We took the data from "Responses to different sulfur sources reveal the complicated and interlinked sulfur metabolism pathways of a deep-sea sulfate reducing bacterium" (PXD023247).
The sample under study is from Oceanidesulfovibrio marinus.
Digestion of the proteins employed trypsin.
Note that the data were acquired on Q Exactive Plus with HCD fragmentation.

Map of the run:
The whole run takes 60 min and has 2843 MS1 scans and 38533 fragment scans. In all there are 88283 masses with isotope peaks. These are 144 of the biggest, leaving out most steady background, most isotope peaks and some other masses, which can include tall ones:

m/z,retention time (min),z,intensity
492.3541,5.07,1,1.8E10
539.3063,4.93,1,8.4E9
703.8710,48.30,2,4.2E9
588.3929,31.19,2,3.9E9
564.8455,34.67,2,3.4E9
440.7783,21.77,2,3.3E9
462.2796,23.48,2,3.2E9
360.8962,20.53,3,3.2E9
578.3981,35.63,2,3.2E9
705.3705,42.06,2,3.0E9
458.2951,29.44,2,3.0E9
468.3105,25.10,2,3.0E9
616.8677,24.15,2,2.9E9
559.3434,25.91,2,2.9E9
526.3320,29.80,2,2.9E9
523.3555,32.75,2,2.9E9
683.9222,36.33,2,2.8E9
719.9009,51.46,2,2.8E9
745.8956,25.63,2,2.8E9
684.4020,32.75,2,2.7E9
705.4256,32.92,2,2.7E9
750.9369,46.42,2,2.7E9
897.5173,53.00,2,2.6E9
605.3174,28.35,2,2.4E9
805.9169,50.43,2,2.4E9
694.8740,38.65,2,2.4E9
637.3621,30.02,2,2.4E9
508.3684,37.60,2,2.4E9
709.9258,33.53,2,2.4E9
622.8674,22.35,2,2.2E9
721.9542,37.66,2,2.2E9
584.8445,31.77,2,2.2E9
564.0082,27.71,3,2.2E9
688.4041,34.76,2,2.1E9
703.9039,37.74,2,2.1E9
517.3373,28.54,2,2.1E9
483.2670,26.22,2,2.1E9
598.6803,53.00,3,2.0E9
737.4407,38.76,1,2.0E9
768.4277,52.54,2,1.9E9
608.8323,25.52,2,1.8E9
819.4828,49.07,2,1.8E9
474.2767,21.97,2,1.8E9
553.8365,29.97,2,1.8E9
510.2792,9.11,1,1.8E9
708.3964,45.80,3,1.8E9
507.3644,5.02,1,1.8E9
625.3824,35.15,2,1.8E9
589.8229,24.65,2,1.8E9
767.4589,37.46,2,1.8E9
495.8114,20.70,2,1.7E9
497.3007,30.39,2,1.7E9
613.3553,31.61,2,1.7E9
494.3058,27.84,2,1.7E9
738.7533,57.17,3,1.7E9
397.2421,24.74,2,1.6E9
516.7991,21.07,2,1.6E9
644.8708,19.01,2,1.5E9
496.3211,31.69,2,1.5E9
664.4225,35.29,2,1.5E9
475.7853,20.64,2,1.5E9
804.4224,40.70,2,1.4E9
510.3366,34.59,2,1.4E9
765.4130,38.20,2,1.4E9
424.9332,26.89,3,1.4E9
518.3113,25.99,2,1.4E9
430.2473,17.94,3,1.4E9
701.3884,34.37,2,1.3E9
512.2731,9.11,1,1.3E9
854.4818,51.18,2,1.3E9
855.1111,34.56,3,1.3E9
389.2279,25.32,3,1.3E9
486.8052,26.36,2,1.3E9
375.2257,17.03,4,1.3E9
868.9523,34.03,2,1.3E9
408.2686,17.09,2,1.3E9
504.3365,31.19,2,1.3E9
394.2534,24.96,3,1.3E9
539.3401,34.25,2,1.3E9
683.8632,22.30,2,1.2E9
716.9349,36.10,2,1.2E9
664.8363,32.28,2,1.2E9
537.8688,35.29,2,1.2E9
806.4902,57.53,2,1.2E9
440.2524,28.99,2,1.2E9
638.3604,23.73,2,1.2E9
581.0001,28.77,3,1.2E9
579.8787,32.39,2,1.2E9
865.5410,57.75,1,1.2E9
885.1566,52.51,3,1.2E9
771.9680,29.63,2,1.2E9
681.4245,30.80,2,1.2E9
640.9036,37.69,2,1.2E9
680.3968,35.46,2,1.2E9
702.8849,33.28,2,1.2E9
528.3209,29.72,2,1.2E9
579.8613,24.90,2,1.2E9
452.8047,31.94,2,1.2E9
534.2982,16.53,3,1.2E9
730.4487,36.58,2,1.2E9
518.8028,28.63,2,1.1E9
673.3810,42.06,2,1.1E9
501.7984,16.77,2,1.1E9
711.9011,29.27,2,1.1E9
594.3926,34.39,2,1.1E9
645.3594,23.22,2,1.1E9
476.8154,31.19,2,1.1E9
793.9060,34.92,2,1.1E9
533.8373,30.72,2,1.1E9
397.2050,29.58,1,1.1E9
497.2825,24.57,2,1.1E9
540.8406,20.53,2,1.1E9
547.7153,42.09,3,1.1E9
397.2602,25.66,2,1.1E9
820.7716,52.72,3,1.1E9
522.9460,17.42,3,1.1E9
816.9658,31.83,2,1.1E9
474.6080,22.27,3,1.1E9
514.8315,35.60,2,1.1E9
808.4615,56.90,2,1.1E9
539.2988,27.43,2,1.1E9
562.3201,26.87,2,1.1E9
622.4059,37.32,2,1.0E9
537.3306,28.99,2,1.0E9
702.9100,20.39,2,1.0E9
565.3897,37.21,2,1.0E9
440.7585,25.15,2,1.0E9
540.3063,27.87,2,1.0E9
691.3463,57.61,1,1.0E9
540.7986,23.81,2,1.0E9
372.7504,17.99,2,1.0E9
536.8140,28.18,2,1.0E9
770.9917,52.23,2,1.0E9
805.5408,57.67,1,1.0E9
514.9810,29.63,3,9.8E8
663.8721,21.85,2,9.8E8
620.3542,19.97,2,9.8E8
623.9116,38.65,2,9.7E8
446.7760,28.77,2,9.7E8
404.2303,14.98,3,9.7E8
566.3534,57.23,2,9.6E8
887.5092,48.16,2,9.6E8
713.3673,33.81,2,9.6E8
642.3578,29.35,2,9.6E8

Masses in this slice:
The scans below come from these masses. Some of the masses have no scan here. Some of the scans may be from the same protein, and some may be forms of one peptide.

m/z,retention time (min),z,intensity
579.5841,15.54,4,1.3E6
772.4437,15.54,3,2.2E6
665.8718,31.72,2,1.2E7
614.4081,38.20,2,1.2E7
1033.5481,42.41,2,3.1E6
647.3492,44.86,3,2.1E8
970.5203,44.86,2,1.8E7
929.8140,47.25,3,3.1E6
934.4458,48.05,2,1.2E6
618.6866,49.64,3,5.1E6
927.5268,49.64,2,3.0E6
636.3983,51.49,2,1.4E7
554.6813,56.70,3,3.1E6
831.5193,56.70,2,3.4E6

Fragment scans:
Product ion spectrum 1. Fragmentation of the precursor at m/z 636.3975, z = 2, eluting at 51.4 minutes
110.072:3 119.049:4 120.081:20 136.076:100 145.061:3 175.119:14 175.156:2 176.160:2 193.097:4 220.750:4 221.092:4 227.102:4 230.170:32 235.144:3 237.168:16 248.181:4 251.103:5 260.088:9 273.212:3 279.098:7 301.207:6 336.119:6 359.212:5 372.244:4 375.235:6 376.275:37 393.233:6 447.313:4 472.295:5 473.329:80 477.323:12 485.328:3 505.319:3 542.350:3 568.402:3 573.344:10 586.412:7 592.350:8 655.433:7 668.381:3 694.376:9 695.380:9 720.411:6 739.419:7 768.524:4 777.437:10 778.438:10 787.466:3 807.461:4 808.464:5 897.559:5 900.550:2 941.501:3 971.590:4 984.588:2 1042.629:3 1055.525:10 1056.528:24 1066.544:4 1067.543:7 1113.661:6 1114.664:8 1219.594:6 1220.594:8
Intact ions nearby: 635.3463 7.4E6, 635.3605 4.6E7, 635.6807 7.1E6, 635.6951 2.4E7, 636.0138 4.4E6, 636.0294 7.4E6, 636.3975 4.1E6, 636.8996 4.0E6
Peak assignments: y1 +R (175.119) | y3 +SL (375.235) | y7 (787.466) | y8 +L (900.550) | y9 +A (971.590) | b1 +[+229.1629]-A (301.207) | b2 +A (372.244) | b3 +L (485.328) | b4 +G (542.350) | b5 +L (655.433) | b6 +L (768.524) | b7 +E (897.559) | b8 +S (984.588) | a1 (273.212) | whole tag (230.170)
Top hit: [+229.1629]-AALGLLESLR [strong]
From: DUF429 domain-containing protein (E8L03_02565, A0ABX6NBA6)
Probable second peptide in the scan: [+229.1629]-YPFGISGDVFDTK[+229.1629], 3+, precursor 635.35. Ions: y1 (376.275) | y2 (477.323) | y3 (592.350) | b4 (694.376) | y4 (739.419) | b5 (807.461) | b8 (1066.544)

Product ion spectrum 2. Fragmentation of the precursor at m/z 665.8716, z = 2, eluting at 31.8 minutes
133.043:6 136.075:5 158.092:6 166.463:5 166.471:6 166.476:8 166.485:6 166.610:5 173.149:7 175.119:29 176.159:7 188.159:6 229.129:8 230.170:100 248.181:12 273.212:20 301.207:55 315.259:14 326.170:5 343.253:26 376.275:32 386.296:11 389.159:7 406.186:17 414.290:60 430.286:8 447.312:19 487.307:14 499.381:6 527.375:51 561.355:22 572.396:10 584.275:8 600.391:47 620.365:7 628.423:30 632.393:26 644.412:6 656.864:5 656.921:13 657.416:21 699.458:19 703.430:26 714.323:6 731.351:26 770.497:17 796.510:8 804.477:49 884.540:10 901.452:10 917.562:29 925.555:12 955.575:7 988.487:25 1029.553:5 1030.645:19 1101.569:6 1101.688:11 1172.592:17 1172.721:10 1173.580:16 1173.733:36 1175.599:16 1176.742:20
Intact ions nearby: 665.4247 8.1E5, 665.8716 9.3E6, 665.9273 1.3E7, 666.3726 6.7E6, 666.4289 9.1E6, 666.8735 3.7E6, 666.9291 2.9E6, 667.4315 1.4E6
Peak assignments: y1 +R (175.119) | y3 +C[+57.0215]A (406.186) | y6 +PVE (731.351) | y8 +GI (901.452) | y9 +S (988.487) | b1 +[+229.1629]-L (343.253) | b2 +S (430.286) | b3 +G (487.307) | b4 +I (600.391) | b6 +PV (796.510) | b7 +E (925.555) | y1-NH3 (158.092) | y2-NH3 (229.129) | y3-NH3 (389.159) | y6-NH3 (714.323) | a1 (315.259) | a4 (572.396) | prec-H2O^2+ (656.864) | internal PVE (326.170) | C(cam) immonium (133.043) | whole tag (230.170)
Top hit: [+229.1629]-LSGIPVEC[+57.0215]AR [very strong]
From: Fmu (Sun) domain-containing protein (E8L03_14360, A0ABX6NHC5)
Probable second peptide in the scan: [+229.1629]-ALLTAANAK[+229.1629], 2+, precursor 665.93. Ions: y1 (376.275) | b2 (414.290) | y2 (447.312) | b3 (527.375) | y3 (561.355) | b4 (628.423) | y4 (632.393) | b5 (699.458) | y5 (703.430) | b6 (770.497) | y6 (804.477) | b7 (884.540) | y7 (917.562) | b8 (955.575) | y8 (1030.645)

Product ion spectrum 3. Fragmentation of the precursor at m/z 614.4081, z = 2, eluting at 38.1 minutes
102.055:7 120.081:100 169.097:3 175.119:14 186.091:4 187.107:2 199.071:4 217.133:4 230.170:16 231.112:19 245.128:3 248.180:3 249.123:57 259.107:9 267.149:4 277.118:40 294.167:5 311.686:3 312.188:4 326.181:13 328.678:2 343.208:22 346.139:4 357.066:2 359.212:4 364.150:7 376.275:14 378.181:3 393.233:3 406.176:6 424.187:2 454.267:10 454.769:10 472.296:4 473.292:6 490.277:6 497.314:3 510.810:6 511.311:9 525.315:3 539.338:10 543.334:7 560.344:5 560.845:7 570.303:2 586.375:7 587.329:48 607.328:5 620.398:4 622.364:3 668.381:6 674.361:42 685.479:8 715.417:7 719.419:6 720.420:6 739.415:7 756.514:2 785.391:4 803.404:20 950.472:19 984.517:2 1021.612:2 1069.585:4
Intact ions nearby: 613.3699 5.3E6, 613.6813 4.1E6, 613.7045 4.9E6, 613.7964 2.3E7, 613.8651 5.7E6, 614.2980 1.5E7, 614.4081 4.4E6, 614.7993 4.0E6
Peak assignments: y1 +K[+229.1629] (376.275) | y4 +PVL (685.479) | y5 +A (756.514) | b1 +[+229.1629]-E (359.212) | b2 +L (472.296) | b3 +A (543.334) | E immonium (102.055) | whole tag (230.170)
Top hit: [+229.1629]-ELAPVLK[+229.1629] [strong]
From: Ribosomal RNA small subunit methyltransferase A (rsmA, A0ABX6NEM6)

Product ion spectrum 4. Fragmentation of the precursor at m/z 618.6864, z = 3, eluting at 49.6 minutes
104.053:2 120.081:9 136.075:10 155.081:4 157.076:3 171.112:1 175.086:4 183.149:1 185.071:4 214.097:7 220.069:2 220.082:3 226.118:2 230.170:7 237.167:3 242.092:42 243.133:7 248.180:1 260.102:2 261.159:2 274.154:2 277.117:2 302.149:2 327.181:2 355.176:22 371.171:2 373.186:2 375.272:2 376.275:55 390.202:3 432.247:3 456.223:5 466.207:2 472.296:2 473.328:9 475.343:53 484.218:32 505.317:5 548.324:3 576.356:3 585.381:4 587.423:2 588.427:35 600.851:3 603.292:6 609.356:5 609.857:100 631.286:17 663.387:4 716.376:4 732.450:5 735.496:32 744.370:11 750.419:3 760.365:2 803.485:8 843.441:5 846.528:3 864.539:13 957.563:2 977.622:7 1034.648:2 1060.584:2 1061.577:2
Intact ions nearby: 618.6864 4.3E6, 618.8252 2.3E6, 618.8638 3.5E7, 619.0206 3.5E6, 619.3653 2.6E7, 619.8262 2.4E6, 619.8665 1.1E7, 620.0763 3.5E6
Peak assignments: y1 +K[+229.1629] (376.275) | y2 +E (505.317) | y3 +A (576.356) | y4 +S (663.387) | y5 +S (750.419) | b2 +[+229.1629]-EL (472.296) | b3 +I (585.381) | b4 +F (732.450) | b5 +A (803.485) | b7 +PG (957.563) | F immonium (120.081) | whole tag (230.170)
Top hit: [+229.1629]-ELIFAPGFSSAEK[+229.1629] [very strong]
From: Chemotaxis protein CheA (E8L03_05850, A0ABX6ND03)

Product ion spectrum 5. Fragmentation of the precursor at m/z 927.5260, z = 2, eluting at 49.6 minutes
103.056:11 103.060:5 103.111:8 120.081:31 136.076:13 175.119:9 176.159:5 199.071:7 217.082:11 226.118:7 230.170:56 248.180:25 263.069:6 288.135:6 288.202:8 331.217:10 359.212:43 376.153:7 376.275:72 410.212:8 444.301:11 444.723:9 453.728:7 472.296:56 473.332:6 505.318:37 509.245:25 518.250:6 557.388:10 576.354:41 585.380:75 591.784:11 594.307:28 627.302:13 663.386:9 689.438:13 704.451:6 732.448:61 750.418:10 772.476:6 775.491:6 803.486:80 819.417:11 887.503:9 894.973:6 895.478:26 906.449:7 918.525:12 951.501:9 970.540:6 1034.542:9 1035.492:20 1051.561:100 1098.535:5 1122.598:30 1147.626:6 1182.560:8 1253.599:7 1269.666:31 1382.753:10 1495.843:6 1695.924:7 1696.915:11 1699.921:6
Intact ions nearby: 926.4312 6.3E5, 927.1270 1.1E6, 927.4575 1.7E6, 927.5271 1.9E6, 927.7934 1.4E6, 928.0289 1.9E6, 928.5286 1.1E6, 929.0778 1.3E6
The same neutral mass as scan 4, at another charge and at about the same time. Recurring here: scan 4's b3, b4, b5, y1, y2, y3, y4 and y5.
Peak assignments: y1 +K[+229.1629] (376.275) | y2 +E (505.318) | y3 +A (576.354) | y4 +S (663.386) | y5 +S (750.418) | y8 +PGF (1051.561) | y9 +A (1122.598) | y10 +F (1269.666) | y11 +I (1382.753) | y12 +L (1495.843) | b1 +[+229.1629]-E (359.212) | b2 +L (472.296) | b3 +I (585.380) | b4 +F (732.448) | b5 +A (803.486) | y8-NH3 (1034.542) | a1 (331.217) | a2 (444.301) | a3 (557.388) | a4 (704.451) | a5 (775.491) | prec-H2O^2+ (918.525) | internal APG (226.118) | F immonium (120.081) | whole tag (230.170)
Top hit: [+229.1629]-ELIFAPGFSSAEK[+229.1629] [very strong]
From: Chemotaxis protein CheA (E8L03_05850, A0ABX6ND03)
Probable second peptide in the scan: [+229.1629]-GYGSPQSEFASEVLM[+15.9949]DM[+15.9949]LAEK[+229.1629], 3+, precursor 927.13. Ions: b4 (594.307) | y4 (689.438) | b6 (819.417) | b7 (906.449) | y6 (951.501) | b8 (1035.492) | y7 (1098.535) | b9 (1182.560) | b10 (1253.599)

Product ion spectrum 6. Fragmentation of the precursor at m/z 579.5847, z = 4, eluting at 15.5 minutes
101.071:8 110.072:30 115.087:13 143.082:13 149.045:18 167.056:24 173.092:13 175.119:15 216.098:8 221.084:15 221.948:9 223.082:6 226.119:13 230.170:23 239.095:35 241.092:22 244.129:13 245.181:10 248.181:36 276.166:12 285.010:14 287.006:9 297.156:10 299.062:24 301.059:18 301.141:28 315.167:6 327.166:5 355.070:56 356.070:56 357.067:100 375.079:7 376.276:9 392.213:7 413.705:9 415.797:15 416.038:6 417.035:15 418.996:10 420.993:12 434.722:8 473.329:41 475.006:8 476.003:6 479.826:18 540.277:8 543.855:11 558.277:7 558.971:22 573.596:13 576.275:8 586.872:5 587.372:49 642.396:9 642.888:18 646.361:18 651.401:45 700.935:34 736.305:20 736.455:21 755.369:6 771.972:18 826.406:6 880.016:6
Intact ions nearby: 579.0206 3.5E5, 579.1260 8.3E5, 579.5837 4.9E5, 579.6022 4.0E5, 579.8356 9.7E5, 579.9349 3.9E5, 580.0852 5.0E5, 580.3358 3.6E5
Peak assignments: y1 +K[+229.1629] (376.276) | y2 +P (473.329) | y3^2+ +K[+229.1629] (415.797) | y4^2+ +Q (479.826) | y5^2+ +Q (543.855) | y6^2+ +S (587.372) | y7^2+ +Q (651.401) | y8^2+ +V (700.935) | y9^2+ +A (736.455) | y10^2+ +A (771.972) | b2 +AA (143.082) | b3 +T (244.129) | b4 +A (315.167) | y7-H2O^2+ (642.396) | y7-NH3^2+ (642.888) | b3-H2O (226.119) | b4-H2O (297.156) | b7-H2O (540.277) | b9-H2O (755.369) | b10-H2O (826.406) | a2 (115.087) | Q immonium (101.071) | whole tag (230.170)
Top hit: AATATAASQAAVQSQQK[+229.1629]PK[+229.1629] [very strong]
From: Chemotaxis protein CheA (E8L03_05850, A0ABX6ND03)

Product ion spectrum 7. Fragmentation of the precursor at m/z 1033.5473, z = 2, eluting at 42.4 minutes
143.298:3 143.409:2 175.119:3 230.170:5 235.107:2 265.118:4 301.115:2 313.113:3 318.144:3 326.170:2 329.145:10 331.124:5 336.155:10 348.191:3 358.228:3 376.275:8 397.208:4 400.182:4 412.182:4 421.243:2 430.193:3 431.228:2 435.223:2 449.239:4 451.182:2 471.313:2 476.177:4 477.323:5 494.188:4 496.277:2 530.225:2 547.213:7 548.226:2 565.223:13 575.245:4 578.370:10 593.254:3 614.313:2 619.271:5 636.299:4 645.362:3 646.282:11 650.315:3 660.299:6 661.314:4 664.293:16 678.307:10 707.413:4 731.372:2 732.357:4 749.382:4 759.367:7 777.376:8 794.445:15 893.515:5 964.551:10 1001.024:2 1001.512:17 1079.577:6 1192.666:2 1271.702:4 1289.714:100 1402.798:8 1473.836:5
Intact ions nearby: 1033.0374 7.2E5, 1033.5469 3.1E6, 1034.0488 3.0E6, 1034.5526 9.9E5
Peak assignments: y1 +K[+229.1629] (376.275) | y2 +T (477.323) | y3 +T (578.370) | y4 +E (707.413) | y5 +S (794.445) | y6 +V (893.515) | y7 +A (964.551) | y8 +D (1079.577) | y9 +L (1192.666) | y10 +P (1289.714) | y10^2+ (645.362) | y11 +I (1402.798) | y12 +A (1473.836) | b4 (329.145) | b5 +T (430.193) | b6 +Y (593.254) | b7 +A (664.293) | b8 +I (777.376) | y10-H2O (1271.702) | b5-H2O (412.182) | b6-H2O (575.245) | b7-H2O (646.282) | b8-H2O (759.367) | a7 (636.299) | a8 (749.382) | internal YA (235.107) | internal TY (265.118) | internal TYA-H2O (318.144) | internal PLD (326.170) | internal GGDT (331.124) | internal TYA (336.155) | internal YAI (348.191) | internal PLDA (397.208) | internal TYAI (449.239) | internal DTYA (451.182) | internal PLDAV (496.277) | whole tag (230.170)
Top hit: VGGDTYAIPLDAVSETTK[+229.1629] [very strong]
From: Chemotaxis protein CheA (E8L03_05850, A0ABX6ND03)

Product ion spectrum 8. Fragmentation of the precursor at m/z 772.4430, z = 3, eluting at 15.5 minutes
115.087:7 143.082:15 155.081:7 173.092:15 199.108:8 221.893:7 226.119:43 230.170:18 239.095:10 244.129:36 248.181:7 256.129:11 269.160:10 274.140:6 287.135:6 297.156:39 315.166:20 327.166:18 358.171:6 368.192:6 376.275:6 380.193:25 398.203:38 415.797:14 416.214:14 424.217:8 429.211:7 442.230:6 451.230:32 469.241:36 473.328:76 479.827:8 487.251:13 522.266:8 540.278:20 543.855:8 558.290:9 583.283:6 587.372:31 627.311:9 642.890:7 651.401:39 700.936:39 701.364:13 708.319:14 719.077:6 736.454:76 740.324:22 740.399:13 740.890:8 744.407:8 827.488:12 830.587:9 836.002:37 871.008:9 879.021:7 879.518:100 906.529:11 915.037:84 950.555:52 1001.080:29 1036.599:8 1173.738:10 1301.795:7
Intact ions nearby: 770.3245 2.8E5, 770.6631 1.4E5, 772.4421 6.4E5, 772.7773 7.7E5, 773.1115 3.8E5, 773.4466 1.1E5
The same neutral mass as scan 6, at another charge and at about the same time. The peaks in common include that scan's y2, y3^2+, y4^2+, y5^2+, y6^2+, y7^2+, y8^2+ and y9^2+.
Peak assignments: y1 +K[+229.1629] (376.275) | y2 +P (473.328) | y3 +K[+229.1629] (830.587) | y3^2+ (415.797) | y4^2+ +Q (479.827) | y5^2+ +Q (543.855) | y6 +S (1173.738) | y6^2+ (587.372) | y7 +Q (1301.795) | y7^2+ (651.401) | y8^2+ +V (700.936) | y9^2+ +A (736.454) | y11^2+ +QA (836.002) | y12^2+ +S (879.518) | y13^2+ +A (915.037) | y14^2+ +A (950.555) | y15^2+ +T (1001.080) | y16^2+ +A (1036.599) | b2 +AA (143.082) | b3 +T (244.129) | b4 +A (315.166) | b5 +T (416.214) | b6 +A (487.251) | b7 +A (558.290) | y7-NH3^2+ (642.890) | y11-NH3^2+ (827.488) | y12-NH3^2+ (871.008) | y13-NH3^2+ (906.529) | b3-H2O (226.119) | b4-H2O (297.156) | b5-H2O (398.203) | b6-H2O (469.241) | b7-H2O (540.278) | b8-H2O (627.311) | a2 (115.087) | internal AT-H2O (155.081) | internal AT (173.092) | internal TAT-H2O (256.129) | internal TAT (274.140) | internal ASQ (287.135) | internal AASQ (358.171) | whole tag (230.170)
Top hit: AATATAASQAAVQSQQK[+229.1629]PK[+229.1629] [very strong]
From: Chemotaxis protein CheA (E8L03_05850, A0ABX6ND03)

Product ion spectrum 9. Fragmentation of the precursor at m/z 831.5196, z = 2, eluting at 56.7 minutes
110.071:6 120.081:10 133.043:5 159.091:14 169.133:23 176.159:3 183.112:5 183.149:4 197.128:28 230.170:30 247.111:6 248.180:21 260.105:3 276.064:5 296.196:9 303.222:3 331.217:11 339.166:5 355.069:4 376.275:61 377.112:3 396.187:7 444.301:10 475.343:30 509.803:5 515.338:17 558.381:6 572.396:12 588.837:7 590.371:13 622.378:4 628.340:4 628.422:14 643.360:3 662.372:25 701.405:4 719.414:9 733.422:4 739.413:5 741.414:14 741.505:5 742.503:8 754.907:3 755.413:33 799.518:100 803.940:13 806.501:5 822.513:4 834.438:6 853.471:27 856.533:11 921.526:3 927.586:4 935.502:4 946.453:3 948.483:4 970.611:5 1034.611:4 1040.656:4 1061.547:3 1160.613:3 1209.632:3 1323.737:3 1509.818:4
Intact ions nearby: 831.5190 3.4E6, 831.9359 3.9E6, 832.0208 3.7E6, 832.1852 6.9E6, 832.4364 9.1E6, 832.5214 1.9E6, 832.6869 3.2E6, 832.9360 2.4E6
Peak assignments: y1 +K[+229.1629] (376.275) | y2 +V (475.343) | y3 +M[+15.9949] (622.378) | y5 +AL (806.501) | y6 +D (921.526) | y7 +I (1034.611) | b1 +[+229.1629]-T (331.217) | b2 +L (444.301) | b3 +A (515.338) | b4 +I (628.422) | b5 +I (741.505) | b6 +D (856.533) | b8 +AL (1040.656) | y3-CH4SO (558.381) | y5-CH4SO (742.503) | y7-CH4SO (970.611) | a1 (303.222) | prec-CH4SO^2+ (799.518) | prec-H2O^2+ (822.513) | whole tag (230.170)
Top hit: [+229.1629]-TLAIIDALM[+15.9949]VK[+229.1629] [very strong]
From: Chemotaxis protein CheA (E8L03_05850, A0ABX6ND03)

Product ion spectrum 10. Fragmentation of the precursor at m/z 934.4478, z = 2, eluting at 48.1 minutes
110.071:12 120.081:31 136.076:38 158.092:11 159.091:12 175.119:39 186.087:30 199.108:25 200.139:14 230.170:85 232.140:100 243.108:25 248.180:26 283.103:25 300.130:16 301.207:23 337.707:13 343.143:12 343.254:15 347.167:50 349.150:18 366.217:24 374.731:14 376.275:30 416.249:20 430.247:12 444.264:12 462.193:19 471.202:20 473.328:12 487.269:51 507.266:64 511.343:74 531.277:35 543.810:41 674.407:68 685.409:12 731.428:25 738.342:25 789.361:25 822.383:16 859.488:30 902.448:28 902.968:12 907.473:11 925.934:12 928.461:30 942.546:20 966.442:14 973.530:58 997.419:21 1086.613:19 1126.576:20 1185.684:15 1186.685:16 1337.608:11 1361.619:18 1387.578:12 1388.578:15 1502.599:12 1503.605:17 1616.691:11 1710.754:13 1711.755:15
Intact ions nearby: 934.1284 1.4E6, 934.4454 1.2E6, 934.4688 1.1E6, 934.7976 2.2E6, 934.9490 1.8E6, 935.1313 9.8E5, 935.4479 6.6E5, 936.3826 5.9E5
Peak assignments: y1 +R (175.119) | y4 +FNA (507.266) | y8 (966.442) | y11 +EEI (1337.608) | b1 +[+229.1629]-W (416.249) | b2 +D (531.277) | b4 +EE (789.361) | b5 +I (902.448) | b9 (1361.619) | y1-NH3 (158.092) | prec-NH3^2+ (925.934) | F immonium (120.081) | W immonium (159.091) | whole tag (230.170)
Top hit: [+229.1629]-WDEEIWASDFNAR [very strong]
From: Fmu (Sun) domain-containing protein (E8L03_14360, A0ABX6NHC5)

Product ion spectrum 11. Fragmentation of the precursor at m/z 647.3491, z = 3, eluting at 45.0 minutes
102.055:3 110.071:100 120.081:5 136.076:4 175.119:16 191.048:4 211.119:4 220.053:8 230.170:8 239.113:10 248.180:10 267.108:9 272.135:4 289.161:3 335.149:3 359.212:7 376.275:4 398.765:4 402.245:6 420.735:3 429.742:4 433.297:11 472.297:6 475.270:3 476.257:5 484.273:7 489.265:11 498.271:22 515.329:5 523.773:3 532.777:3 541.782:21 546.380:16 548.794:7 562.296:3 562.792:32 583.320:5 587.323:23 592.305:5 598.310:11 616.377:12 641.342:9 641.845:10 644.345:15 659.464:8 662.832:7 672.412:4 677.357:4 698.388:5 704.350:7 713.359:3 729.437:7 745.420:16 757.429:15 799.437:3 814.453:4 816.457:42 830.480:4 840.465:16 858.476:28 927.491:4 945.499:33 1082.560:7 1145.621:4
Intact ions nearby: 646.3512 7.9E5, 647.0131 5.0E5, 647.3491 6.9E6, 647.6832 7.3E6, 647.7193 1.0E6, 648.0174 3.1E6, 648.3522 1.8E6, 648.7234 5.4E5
Peak assignments: y1 +R (175.119) | y2 +N (289.161) | y3 +L (402.245) | y4 +L (515.329) | y5 +T (616.377) | y6 +E (745.420) | y7 +A (816.457) | y8 +E (945.499) | y9 +H (1082.560) | y9^2+ (541.782) | y10^2+ +T (592.305) | y12^2+ +GL (677.357) | b1 +[+229.1629]-E (359.212) | b2 +L (472.297) | b3 +N[+0.9840] (587.323) | b4 +G (644.345) | b5 +L (757.429) | b6 +T (858.476) | b7^2+ +H (498.271) | b8^2+ +E (562.792) | b9^2+ +A (598.310) | b10^2+ +E (662.832) | b11^2+ +T (713.359) | y2-NH3 (272.135) | y7-NH3 (799.437) | y8-H2O (927.491) | y9-H2O^2+ (532.777) | b6-H2O (840.465) | b7-H2O^2+ (489.265) | b11-H2O^2+ (704.350) | a5 (729.437) | a6 (830.480) | prec-H2O^3+ (641.342) | internal TH-CO (211.119) | internal TH (239.113) | internal HE (267.108) | E immonium (102.055) | H immonium (110.071) | whole tag (230.170)
Top hit: [+229.1629]-ELN[+0.9840]GLTHEAETLLNR [very strong]
From: Chemotaxis protein CheA (E8L03_05850, A0ABX6ND03)

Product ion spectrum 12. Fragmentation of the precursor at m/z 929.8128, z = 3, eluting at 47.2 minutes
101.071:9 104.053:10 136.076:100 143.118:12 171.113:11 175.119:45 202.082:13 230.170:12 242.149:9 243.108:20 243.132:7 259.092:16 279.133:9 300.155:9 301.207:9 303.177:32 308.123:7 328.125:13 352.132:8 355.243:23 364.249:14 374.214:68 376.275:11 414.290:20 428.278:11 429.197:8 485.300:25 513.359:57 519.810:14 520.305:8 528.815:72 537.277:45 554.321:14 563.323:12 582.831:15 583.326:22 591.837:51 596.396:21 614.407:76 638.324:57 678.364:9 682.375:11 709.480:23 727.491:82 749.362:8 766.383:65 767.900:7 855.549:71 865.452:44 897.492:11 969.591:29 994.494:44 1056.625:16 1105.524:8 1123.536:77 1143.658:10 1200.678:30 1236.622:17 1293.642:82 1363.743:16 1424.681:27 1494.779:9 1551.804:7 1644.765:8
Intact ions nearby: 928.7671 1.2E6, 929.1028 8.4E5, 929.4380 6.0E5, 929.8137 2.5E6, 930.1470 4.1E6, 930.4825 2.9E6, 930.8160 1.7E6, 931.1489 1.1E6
Peak assignments: y1 +R (175.119) | y2 +Q (303.177) | y3 +A (374.214) | y4 +Y (537.277) | y5 +T (638.324) | y6 +Q (766.383) | y7 +V (865.452) | y8 +E (994.494) | y9 +E (1123.536) | y10 +I (1236.622) | y11 +G (1293.642) | y12 +M (1424.681) | y14 +GY (1644.765) | b1 +[+229.1629]-A (301.207) | b2 +L (414.290) | b3 +V (513.359) | b4 +T (614.407) | b5 +I (727.491) | b6 +Q (855.549) | b7 +N (969.591) | b8 +S (1056.625) | b9 +S (1143.658) | b10 +G (1200.678) | b11 +Y (1363.743) | b12 +M (1494.779) | b13 +G (1551.804) | y6-NH3 (749.362) | y9-H2O (1105.524) | b4-H2O (596.396) | b5-H2O (709.480) | internal GI-CO (143.118) | internal GI (171.113) | internal NS (202.082) | internal IQ (242.149) | internal QN (243.108) | internal IE (243.132) | internal EE (259.092) | internal GIE (300.155) | internal SGY (308.123) | internal GYM (352.132) | internal GIEE (429.197) | Q immonium (101.071) | M immonium (104.053) | Y immonium (136.076) | whole tag (230.170)
Top hit: [+229.1629]-ALVTIQNSSGYMGIEEVQTYAQR [very strong]
From: Chemotaxis protein CheA (E8L03_05850, A0ABX6ND03)

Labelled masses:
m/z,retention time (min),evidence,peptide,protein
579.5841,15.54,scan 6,AATATAASQAAVQSQQK[+229.1629]PK[+229.1629],Chemotaxis protein CheA (A0ABX6ND03)
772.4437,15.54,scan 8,AATATAASQAAVQSQQK[+229.1629]PK[+229.1629],Chemotaxis protein CheA (A0ABX6ND03)
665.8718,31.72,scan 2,[+229.1629]-LSGIPVEC[+57.0215]AR,Fmu (Sun) domain-containing protein (A0ABX6NHC5)
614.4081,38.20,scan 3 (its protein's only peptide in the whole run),[+229.1629]-ELAPVLK[+229.1629],rsmA (rests on one peptide)
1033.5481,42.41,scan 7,VGGDTYAIPLDAVSETTK[+229.1629],Chemotaxis protein CheA (A0ABX6ND03)
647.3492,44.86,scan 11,[+229.1629]-ELN[+0.9840]GLTHEAETLLNR,Chemotaxis protein CheA (A0ABX6ND03)
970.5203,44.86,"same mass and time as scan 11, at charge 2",[+229.1629]-ELN[+0.9840]GLTHEAETLLNR,Chemotaxis protein CheA (A0ABX6ND03)
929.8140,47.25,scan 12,[+229.1629]-ALVTIQNSSGYMGIEEVQTYAQR,Chemotaxis protein CheA (A0ABX6ND03)
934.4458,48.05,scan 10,[+229.1629]-WDEEIWASDFNAR,Fmu (Sun) domain-containing protein (A0ABX6NHC5)
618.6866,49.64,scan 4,[+229.1629]-ELIFAPGFSSAEK[+229.1629],Chemotaxis protein CheA (A0ABX6ND03)
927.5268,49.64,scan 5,[+229.1629]-ELIFAPGFSSAEK[+229.1629],Chemotaxis protein CheA (A0ABX6ND03)
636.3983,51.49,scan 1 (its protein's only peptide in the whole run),[+229.1629]-AALGLLESLR,DUF429 domain-containing protein (A0ABX6NBA6) (rests on one peptide)
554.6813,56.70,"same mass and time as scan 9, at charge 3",[+229.1629]-TLAIIDALM[+15.9949]VK[+229.1629],Chemotaxis protein CheA (A0ABX6ND03)
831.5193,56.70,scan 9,[+229.1629]-TLAIIDALM[+15.9949]VK[+229.1629],Chemotaxis protein CheA (A0ABX6ND03)

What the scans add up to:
- Scans 2 and 10: 2 peptides of Fmu (Sun) domain-containing protein (E8L03_14360, A0ABX6NHC5). These scans cover residues 297-309 and 311-320 of its 455 residues.
- Scans 4, 5, 6, 7, 8, 9, 11 and 12: 6 peptides of Chemotaxis protein CheA (E8L03_05850, A0ABX6ND03). These scans cover residues 266-280, 414-436, 573-591, 795-807 and 851-879 of its 991 residues.